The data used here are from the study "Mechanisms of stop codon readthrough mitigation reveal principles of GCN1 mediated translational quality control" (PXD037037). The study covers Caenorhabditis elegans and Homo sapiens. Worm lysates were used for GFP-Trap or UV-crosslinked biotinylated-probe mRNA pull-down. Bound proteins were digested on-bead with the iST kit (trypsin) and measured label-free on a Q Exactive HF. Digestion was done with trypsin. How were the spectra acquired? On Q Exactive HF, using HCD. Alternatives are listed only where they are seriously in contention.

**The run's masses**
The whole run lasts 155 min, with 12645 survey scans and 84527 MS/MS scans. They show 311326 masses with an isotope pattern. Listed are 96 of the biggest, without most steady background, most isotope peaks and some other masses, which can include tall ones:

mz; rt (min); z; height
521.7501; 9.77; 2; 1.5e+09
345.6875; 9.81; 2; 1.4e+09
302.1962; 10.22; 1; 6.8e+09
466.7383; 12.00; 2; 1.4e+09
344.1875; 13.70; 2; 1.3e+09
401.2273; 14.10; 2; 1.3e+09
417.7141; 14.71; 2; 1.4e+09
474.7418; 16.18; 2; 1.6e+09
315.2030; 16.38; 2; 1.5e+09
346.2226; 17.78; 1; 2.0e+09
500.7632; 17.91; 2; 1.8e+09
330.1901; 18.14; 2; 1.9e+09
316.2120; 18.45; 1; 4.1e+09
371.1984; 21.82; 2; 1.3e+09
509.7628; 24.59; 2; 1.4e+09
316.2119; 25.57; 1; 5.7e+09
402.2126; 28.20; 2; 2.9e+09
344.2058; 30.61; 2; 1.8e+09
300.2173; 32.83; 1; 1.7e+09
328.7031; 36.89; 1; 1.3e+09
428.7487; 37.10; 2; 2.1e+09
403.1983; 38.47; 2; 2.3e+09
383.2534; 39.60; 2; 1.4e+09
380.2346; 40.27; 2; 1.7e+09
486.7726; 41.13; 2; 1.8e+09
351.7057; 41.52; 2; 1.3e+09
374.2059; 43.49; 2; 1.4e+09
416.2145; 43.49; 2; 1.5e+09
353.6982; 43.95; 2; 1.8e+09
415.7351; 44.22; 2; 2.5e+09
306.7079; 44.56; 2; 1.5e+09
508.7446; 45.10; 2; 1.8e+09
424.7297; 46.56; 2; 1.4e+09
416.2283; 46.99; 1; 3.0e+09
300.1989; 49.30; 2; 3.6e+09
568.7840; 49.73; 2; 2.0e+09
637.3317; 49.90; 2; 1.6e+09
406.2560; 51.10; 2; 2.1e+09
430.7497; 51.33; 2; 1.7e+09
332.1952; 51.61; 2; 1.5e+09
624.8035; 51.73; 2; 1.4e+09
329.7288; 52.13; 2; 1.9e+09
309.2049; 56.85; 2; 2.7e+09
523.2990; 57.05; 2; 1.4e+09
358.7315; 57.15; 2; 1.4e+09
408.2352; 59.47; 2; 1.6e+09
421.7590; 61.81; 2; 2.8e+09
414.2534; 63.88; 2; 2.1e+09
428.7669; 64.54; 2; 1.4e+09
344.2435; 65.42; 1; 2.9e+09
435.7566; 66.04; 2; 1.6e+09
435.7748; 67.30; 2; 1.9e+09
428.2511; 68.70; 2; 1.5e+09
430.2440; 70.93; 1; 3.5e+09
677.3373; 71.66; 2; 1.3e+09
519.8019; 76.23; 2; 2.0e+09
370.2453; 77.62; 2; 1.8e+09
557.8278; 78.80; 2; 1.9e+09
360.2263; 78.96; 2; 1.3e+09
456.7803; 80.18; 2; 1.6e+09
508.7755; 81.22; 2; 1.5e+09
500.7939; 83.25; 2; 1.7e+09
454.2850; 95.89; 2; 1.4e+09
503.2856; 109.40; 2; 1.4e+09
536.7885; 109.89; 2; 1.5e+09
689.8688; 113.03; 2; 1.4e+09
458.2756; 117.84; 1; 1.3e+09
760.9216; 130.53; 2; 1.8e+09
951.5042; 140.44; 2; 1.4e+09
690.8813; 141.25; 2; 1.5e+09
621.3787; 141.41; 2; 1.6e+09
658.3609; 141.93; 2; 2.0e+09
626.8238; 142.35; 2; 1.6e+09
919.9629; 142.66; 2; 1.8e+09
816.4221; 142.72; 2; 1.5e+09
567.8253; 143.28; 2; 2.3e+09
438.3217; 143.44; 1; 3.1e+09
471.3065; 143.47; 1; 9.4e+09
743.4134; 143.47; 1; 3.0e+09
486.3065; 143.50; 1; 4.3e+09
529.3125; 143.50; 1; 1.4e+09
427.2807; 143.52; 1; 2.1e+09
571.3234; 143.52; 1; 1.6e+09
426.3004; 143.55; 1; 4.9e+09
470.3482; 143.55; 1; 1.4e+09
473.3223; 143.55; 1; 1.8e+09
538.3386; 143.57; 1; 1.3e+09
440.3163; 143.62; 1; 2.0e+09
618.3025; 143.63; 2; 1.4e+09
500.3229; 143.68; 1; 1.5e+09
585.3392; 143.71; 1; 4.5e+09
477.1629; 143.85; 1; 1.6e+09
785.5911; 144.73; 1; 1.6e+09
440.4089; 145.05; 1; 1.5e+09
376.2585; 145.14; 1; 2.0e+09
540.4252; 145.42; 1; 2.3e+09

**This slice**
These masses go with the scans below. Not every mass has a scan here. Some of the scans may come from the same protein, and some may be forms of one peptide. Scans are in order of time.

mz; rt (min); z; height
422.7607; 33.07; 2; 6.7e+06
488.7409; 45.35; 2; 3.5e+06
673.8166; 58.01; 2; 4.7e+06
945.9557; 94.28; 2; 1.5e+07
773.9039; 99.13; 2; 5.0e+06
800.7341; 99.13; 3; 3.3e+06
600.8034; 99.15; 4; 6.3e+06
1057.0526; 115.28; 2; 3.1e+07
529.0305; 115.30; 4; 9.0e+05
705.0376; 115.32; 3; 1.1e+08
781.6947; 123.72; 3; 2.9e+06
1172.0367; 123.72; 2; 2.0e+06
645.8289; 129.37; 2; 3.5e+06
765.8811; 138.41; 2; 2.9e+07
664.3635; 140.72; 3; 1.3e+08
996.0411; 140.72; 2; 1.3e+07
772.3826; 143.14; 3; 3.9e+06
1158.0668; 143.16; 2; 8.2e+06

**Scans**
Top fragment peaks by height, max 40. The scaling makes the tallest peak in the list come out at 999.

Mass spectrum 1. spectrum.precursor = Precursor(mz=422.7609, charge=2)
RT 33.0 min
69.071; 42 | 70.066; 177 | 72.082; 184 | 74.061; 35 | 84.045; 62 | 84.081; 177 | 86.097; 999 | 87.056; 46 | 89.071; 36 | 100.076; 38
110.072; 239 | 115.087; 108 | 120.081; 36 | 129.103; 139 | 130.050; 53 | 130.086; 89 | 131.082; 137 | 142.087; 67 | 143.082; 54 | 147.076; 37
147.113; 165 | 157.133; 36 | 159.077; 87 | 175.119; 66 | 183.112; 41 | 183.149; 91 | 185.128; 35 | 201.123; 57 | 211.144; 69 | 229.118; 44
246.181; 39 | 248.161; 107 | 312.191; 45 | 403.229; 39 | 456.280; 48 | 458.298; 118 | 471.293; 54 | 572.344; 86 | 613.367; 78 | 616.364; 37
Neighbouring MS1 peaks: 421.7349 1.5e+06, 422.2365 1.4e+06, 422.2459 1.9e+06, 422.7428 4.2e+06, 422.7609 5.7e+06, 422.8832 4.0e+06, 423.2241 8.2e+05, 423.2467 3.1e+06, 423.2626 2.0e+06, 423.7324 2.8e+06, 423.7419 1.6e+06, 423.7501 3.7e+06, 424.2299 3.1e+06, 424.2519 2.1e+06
First choice: no reliable match

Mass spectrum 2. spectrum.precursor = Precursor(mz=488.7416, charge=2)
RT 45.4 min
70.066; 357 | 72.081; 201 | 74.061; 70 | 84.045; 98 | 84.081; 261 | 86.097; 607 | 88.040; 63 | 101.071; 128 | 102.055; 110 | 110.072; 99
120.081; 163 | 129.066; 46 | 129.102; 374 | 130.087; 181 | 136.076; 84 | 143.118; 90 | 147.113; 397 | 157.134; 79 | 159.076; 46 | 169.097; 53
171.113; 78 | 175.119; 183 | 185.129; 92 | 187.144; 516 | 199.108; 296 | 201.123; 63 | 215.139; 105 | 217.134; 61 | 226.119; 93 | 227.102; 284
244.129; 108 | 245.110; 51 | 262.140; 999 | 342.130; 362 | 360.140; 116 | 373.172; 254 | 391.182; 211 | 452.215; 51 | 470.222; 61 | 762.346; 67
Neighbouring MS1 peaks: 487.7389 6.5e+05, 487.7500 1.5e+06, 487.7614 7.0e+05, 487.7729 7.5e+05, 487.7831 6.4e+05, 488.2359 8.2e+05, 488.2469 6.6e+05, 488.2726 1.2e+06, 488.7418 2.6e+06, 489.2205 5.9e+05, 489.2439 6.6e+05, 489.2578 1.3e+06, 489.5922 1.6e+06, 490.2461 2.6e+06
First choice: TIAWNDEK
Confidence in the match: moderate, 65%
Competing matches: TIAWNEDK (very low, 20%); something else (very low, 15%)
Two adjacent residues could be the other way round.
Source protein: Nucleoporin ndc-1 (npp-22, Q8I4N3), if the peptide is right
Fragment assignments (first sequence):
86.097 → imm. L/I
187.144 → a2
147.113 → y1
129.102 → y1-H2O
84.081 → imm. K-NH3
373.172 → y3-H2O
391.182 → y3
130.087 → y1-NH3
102.055 → imm. E
215.139 → b2
84.045 → imm. E-H2O
74.061 → a1
762.346 → y6
88.040 → imm. D

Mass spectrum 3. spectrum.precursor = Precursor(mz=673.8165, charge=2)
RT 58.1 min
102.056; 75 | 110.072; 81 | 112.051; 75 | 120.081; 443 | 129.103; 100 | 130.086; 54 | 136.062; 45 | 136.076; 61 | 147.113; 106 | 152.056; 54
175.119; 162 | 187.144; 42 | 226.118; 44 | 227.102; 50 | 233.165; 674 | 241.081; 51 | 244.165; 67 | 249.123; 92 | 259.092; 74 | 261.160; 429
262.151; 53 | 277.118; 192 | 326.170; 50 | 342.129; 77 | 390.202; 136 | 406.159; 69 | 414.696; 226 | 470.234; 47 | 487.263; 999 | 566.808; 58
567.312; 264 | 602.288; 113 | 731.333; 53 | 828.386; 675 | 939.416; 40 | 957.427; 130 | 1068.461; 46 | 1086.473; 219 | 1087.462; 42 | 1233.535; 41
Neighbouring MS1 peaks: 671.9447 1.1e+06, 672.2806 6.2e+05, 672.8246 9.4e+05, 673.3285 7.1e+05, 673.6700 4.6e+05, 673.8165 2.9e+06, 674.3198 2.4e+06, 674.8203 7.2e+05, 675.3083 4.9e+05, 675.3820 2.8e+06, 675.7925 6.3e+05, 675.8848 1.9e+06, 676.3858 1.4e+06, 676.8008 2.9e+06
First choice: IFEEPEDPQSR
Confidence in the match: very high, 99%
Source protein: Serine/threonine-protein phosphatase 2A regulatory subunit sur-6 (sur-6, G5EDR3)
Fragment assignments:
487.263 → y4
828.386 → y7
233.165 → a2
120.081 → imm. F
261.160 → b2
414.696 → y7(2+)
1086.473 → y9
277.118 → FE internal
175.119 → y1
390.202 → b3
957.427 → b8
602.288 → y5
249.123 → FE-CO internal
342.129 → PED internal
102.056 → imm. E
259.092 → EE internal
406.159 → FEE internal
262.151 → y2
731.333 → y6
241.081 → EE-H2O internal
227.102 → EP internal
470.234 → y4-NH3
1068.461 → b9-NH3
226.118 → PQ internal
1233.535 → y10
939.416 → b8-H2O

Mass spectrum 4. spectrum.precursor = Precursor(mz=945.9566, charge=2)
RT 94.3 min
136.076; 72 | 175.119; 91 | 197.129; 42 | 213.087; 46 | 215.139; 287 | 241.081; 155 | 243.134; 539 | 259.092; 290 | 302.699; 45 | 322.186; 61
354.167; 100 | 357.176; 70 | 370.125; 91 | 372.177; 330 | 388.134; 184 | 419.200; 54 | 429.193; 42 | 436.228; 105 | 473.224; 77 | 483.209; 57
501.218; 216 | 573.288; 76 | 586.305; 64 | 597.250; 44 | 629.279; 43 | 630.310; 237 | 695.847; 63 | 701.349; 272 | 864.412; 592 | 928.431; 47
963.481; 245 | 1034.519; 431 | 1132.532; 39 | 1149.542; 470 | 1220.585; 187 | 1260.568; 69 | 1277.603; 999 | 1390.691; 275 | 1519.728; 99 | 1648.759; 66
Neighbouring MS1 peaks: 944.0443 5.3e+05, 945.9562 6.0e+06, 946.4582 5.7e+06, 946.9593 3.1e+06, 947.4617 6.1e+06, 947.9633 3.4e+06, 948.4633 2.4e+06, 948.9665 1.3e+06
First choice: IEEELGADAVYAGHNFR
Confidence in the match: very high, 99%
Source protein: Enolase (enol-1, Q27527)
Fragment assignments:
1277.603 → y12
864.412 → y7
243.134 → b2
1149.542 → y10
1034.519 → y9
372.177 → b3
259.092 → EE internal
215.139 → a2
1390.691 → y13
701.349 → y6
963.481 → y8
630.310 → y5
501.218 → b4
1220.585 → y11
388.134 → EEE internal
241.081 → EE-H2O internal
436.228 → y3
354.167 → b3-H2O
1519.728 → y14
175.119 → y1
370.125 → EEE-H2O internal
473.224 → a4
573.288 → y4
136.076 → imm. Y
357.176 → LGAD internal
1260.568 → y12-NH3
1648.759 → y15
695.847 → y13(2+)
322.186 → y2
483.209 → b4-H2O
419.200 → y3-NH3
928.431 → b9

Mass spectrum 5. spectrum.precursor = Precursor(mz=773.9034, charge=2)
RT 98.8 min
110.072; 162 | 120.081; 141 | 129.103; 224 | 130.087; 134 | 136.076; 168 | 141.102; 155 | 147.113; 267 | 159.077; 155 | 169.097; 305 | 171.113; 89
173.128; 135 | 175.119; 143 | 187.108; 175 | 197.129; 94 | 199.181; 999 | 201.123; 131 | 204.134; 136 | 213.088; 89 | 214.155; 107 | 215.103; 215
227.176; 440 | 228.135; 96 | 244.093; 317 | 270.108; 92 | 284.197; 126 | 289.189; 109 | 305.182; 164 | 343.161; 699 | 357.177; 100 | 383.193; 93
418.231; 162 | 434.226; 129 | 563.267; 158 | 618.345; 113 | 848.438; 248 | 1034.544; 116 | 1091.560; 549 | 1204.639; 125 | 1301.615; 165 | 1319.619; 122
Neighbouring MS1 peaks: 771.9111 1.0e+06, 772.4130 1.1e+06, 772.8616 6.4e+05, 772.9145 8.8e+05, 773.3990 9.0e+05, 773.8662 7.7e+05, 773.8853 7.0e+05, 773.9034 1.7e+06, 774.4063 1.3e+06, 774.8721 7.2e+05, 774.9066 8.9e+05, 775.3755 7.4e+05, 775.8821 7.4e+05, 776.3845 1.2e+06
First choice: VN[Deamidated]QIGSVTESIEAAK
Confidence in the match: very high, 98%
Source protein: Enolase (enol-1, Q27527)
Fragment assignments:
343.161 → b3
1091.560 → y11
147.113 → y1
848.438 → y8
129.103 → y1-H2O
215.103 → b2
187.108 → a2
418.231 → y4
130.087 → y1-NH3
201.123 → y2-NH3
1204.639 → y12
1034.544 → y10
618.345 → y6
289.189 → y3
357.177 → N[Deamidated]QI internal

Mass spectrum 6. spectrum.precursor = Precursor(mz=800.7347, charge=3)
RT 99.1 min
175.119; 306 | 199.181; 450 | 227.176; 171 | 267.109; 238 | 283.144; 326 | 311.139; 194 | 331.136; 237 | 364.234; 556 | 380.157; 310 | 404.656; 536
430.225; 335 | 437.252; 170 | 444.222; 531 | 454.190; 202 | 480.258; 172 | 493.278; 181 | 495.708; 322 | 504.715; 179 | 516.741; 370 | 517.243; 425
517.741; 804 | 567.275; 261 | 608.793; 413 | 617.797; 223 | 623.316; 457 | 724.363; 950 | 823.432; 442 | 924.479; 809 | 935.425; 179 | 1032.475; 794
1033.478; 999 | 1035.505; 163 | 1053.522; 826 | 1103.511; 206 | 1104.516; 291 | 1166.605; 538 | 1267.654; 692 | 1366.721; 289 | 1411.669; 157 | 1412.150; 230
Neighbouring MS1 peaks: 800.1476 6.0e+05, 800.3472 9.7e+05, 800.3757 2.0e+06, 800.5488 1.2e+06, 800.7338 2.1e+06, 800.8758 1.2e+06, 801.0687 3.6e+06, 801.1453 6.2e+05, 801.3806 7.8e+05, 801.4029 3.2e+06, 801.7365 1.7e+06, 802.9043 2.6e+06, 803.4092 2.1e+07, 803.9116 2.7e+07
First choice: ILHEAEGHM[Oxidation]VTLETVTGEVYR
Confidence in the match: very high, 99%
Source protein: Small nuclear ribonucleoprotein Sm D3 (snr-1, Q17348)
Fragment assignments:
724.363 → y6
1053.522 → y9
924.479 → y8
517.741 → b9(2+)
1267.654 → y11
364.234 → b3
1166.605 → y10
444.222 → b8(2+)
623.316 → y5
199.181 → a2
823.432 → y7
608.793 → b11-H2O(2+)
175.119 → y1
1366.721 → y12
567.275 → b10(2+)
267.109 → HE internal
617.797 → b11(2+)
493.278 → b4
227.176 → b2
437.252 → y3
1035.505 → y9-H2O
Looks chimeric with: FYSVAPPENDASFR/2 at m/z 800.38, with b2 311.139, y4 480.258, y8 935.425, y9 1032.475, y10 1103.511

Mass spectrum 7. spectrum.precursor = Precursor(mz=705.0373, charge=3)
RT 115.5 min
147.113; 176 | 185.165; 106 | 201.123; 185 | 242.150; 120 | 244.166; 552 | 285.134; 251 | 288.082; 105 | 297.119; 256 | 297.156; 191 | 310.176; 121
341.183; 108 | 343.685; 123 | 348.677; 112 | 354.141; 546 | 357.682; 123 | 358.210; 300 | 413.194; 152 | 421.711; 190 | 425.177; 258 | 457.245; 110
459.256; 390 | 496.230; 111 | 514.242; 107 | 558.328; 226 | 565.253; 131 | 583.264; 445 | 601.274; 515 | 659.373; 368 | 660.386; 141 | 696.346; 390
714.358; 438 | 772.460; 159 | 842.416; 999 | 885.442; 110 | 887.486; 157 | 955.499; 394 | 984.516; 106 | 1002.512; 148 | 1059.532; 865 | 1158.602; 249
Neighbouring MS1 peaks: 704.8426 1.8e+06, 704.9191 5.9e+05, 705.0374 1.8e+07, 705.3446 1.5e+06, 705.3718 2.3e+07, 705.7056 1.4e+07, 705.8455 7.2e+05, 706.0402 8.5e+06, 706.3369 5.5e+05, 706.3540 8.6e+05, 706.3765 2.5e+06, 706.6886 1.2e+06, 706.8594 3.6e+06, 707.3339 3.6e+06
First choice: FHGATSIQLVGDDLTVTNPK
Confidence in the match: very high, 99%
Source protein: Enolase (enol-1, Q27527)
Fragment assignments:
842.416 → b8
1059.532 → y10
244.166 → y2
601.274 → b6
583.264 → b6-H2O
714.358 → b7
955.499 → b9
696.346 → b7-H2O
459.256 → y4
659.373 → y6
358.210 → y3
285.134 → b2
1158.602 → y11
558.328 → y5
421.711 → b8(2+)
201.123 → SI internal
147.113 → y1
772.460 → y7
887.486 → y8
413.194 → b4
1002.512 → y9
357.682 → b7(2+)
242.150 → IQ internal
348.677 → b7-H2O(2+)
496.230 → b5-H2O
341.183 → y3-NH3
514.242 → b5
288.082 → GDD internal

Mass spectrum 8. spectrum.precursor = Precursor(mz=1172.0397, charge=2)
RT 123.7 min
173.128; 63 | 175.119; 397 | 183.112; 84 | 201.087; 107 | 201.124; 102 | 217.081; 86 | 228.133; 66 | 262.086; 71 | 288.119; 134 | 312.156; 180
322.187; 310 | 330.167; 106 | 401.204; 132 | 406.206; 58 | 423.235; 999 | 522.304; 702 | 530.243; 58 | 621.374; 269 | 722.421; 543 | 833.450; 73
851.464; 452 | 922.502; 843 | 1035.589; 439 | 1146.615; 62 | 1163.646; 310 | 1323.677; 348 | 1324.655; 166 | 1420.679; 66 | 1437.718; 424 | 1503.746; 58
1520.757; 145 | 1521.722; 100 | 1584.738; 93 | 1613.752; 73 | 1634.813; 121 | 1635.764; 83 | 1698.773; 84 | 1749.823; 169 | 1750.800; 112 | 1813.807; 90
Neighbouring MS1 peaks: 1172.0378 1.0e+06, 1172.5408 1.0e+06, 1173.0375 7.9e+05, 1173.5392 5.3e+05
First choice: LSEAEDNM[Oxidation]NC[Carbamidomethyl]QLAETVVTFR
Confidence in the match: very high, 99%
Source protein: Small nuclear ribonucleoprotein Sm D3 (snr-1, Q17348)
Fragment assignments:
423.235 → y3
922.502 → y8
522.304 → y4
722.421 → y6
851.464 → y7
1035.589 → y9
1437.718 → y12
175.119 → y1
1323.677 → y11
322.187 → y2
1163.646 → y10
621.374 → y5
312.156 → b3-H2O
1749.823 → y15-CH4SO
1520.757 → y13-CH4SO
288.119 → SEA internal
401.204 → b4
201.087 → EA internal
330.167 → b3
201.124 → b2
1584.738 → y13
1813.807 → y15
217.081 → SE internal
183.112 → b2-H2O
833.450 → y7-H2O
262.086 → NM[Oxidation] internal
1420.679 → y12-NH3
173.128 → a2
1146.615 → y10-NH3
406.206 → y3-NH3
530.243 → b5

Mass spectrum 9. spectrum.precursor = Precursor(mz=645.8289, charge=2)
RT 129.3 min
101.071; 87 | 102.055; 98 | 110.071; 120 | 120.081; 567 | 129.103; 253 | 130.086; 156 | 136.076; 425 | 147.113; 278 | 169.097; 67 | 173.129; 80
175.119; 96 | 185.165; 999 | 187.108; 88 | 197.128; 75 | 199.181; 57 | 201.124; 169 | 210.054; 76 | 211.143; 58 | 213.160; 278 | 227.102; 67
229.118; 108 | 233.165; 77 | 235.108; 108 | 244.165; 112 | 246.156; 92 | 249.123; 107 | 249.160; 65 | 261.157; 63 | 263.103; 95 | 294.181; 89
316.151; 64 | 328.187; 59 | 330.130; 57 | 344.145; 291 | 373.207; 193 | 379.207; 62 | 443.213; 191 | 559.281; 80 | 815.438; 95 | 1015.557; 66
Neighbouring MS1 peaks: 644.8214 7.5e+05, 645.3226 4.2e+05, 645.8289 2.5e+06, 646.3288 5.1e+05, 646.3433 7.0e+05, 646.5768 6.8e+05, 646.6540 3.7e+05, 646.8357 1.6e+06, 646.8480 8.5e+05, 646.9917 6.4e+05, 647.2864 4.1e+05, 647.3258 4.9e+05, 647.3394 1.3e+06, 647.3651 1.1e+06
First choice: no confident match

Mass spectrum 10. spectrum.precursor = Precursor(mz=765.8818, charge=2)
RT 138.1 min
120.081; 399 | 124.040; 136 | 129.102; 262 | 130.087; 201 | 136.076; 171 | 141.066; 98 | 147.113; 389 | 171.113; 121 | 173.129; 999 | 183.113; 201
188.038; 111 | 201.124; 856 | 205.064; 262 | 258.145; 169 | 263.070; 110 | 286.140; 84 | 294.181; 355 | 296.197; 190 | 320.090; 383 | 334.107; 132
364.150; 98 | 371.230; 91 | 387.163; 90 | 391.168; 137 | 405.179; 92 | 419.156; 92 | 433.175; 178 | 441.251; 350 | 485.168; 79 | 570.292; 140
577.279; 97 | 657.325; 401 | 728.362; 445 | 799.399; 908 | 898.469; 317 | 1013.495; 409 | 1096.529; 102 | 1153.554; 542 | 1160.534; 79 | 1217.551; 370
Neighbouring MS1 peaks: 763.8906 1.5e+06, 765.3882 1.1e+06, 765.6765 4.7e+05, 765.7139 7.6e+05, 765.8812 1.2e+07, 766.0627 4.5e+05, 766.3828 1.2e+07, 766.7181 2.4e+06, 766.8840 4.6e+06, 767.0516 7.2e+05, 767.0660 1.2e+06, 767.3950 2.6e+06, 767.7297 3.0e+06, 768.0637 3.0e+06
First choice: ISIGM[Oxidation]DVAASEFFK
Confidence in the match: very high, 99%
Source protein: Enolase (enol-1, Q27527)
Fragment assignments:
173.129 → a2
799.399 → y7
201.124 → b2
1153.554 → y11-CH4SO
728.362 → y6
1013.495 → y9
657.325 → y5
120.081 → imm. F
147.113 → y1
320.090 → GM[Oxidation]D internal
1217.551 → y11
294.181 → y2
441.251 → y3
898.469 → y8
205.064 → GM[Oxidation] internal
129.102 → y1-H2O
183.113 → b2-H2O
130.087 → y1-NH3
296.197 → b3-H2O
433.175 → IGM[Oxidation]D internal
258.145 → SIG internal
570.292 → y4
171.113 → IG internal
263.070 → M[Oxidation]D internal
1096.529 → y10-CH4SO
364.150 → SEF internal
405.179 → SIGM[Oxidation] internal
371.230 → b4
286.140 → DVA internal
1160.534 → y10

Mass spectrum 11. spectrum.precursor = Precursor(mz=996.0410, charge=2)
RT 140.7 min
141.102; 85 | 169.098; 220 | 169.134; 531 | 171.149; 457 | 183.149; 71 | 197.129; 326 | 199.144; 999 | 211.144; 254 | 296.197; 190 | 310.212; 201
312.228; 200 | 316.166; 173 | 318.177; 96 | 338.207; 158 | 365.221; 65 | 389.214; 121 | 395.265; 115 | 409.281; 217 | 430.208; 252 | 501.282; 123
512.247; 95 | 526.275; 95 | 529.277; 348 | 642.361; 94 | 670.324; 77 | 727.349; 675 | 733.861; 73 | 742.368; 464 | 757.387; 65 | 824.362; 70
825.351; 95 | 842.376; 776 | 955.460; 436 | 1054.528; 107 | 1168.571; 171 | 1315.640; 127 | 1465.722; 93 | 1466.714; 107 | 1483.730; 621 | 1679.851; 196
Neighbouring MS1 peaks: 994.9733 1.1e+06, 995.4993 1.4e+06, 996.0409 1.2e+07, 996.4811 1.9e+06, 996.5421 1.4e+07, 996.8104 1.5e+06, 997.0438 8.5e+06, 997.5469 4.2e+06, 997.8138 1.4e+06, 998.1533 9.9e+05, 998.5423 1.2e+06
First choice: VVLPVPAFNVIN[Deamidated]GGSHAGNK
Confidence in the match: very high, 99%
Source protein: Enolase (enol-1, Q27527)
Fragment assignments:
199.144 → b2
842.376 → y9
727.349 → y8
1483.730 → y15
169.134 → PV-CO internal
742.368 → y15(2+)
171.149 → a2
955.460 → y10
529.277 → PAFNV internal
197.129 → PV internal
211.144 → LP internal
430.208 → PAFN internal
169.098 → PA internal
409.281 → b4
310.212 → VLP internal
312.228 → b3
1679.851 → y17
316.166 → PAF internal
1168.571 → y12
1315.640 → y13
389.214 → y4
1054.528 → y11
1466.714 → y15-NH3
318.177 → y3
526.275 → y5
825.351 → y9-NH3
642.361 → PAFNVI internal
1465.722 → y15-H2O
141.102 → PA-CO internal
670.324 → y7
733.861 → y15-NH3(2+)
183.149 → LP-CO internal
824.362 → y9-H2O
365.221 → PVPA internal

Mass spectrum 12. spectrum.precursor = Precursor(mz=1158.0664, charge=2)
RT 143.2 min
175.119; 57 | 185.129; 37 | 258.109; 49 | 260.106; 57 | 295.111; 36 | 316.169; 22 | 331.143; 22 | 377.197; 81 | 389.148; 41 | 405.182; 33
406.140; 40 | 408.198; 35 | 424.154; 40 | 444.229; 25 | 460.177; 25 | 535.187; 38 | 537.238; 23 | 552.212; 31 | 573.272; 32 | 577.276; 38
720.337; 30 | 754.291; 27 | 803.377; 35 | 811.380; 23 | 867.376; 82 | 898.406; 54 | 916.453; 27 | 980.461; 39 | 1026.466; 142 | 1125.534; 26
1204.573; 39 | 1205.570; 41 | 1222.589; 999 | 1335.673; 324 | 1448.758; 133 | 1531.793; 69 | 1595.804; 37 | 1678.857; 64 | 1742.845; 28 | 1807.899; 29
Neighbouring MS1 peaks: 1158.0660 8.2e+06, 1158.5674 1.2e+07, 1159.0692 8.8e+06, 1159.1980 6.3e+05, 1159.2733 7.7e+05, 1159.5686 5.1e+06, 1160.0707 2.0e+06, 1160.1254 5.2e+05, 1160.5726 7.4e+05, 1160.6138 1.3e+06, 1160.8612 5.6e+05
First choice: LAMQEFM[Oxidation]ILPVGASSFAEAMR
Confidence in the match: very high, 99%
Source protein: Enolase (enol-1, Q27527)
Fragment assignments:
1222.589 → y12
1335.673 → y13
1026.466 → y10
1448.758 → y14
867.376 → b7
377.197 → y3
1531.793 → y15-CH4SO
1678.857 → y16-CH4SO
175.119 → y1
260.106 → MQ internal
898.406 → y8
258.109 → QE internal
1205.570 → y12-NH3
389.148 → MQE internal
424.154 → EFM[Oxidation] internal
1204.573 → y12-H2O
980.461 → b8
577.276 → y5
185.129 → b2
1595.804 → y15
295.111 → FM[Oxidation] internal
803.377 → b7-CH4SO
408.198 → FM[Oxidation]I internal
573.272 → b5
552.212 → QEFM[Oxidation] internal
720.337 → b6
1807.899 → y17-CH4SO
1742.845 → y16
1125.534 → y11
444.229 → b4
811.380 → y7
537.238 → EFM[Oxidation]I internal
316.169 → b3
331.143 → AMQ internal

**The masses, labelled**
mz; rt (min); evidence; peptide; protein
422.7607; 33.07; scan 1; unknown; -
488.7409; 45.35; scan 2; TIAWNDEK (uncertain); npp-22, if the peptide is right
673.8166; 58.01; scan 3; IFEEPEDPQSR; sur-6
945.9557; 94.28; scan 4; IEEELGADAVYAGHNFR; enol-1
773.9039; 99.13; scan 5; VN[Deamidated]QIGSVTESIEAAK; enol-1
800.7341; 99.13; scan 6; ILHEAEGHM[Oxidation]VTLETVTGEVYR; snr-1
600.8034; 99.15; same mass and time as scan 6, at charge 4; ILHEAEGHM[Oxidation]VTLETVTGEVYR; snr-1
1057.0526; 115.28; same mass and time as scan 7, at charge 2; FHGATSIQLVGDDLTVTNPK; enol-1
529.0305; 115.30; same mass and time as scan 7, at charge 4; FHGATSIQLVGDDLTVTNPK; enol-1
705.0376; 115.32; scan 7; FHGATSIQLVGDDLTVTNPK; enol-1
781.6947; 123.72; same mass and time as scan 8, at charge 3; LSEAEDNM[Oxidation]NC[Carbamidomethyl]QLAETVVTFR; snr-1
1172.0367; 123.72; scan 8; LSEAEDNM[Oxidation]NC[Carbamidomethyl]QLAETVVTFR; snr-1
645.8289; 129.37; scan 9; unknown; -
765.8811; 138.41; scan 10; ISIGM[Oxidation]DVAASEFFK; enol-1
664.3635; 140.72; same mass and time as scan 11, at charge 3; VVLPVPAFNVIN[Deamidated]GGSHAGNK; enol-1
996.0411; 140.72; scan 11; VVLPVPAFNVIN[Deamidated]GGSHAGNK; enol-1
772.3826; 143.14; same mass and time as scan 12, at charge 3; LAMQEFM[Oxidation]ILPVGASSFAEAMR; enol-1
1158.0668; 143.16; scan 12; LAMQEFM[Oxidation]ILPVGASSFAEAMR; enol-1

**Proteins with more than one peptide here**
- Scans 4, 5, 7, 10, 11 and 12: 6 peptides of Enolase (enol-1, Q27527). These scans cover residues 143-183, 240-253, 308-327, 345-359 and 414-430 of its 434 residues.
- Scans 6 and 8: 2 peptides of Small nuclear ribonucleoprotein Sm D3 (snr-1, Q17348). These scans cover residues 10-30 and 33-52 of its 136 residues.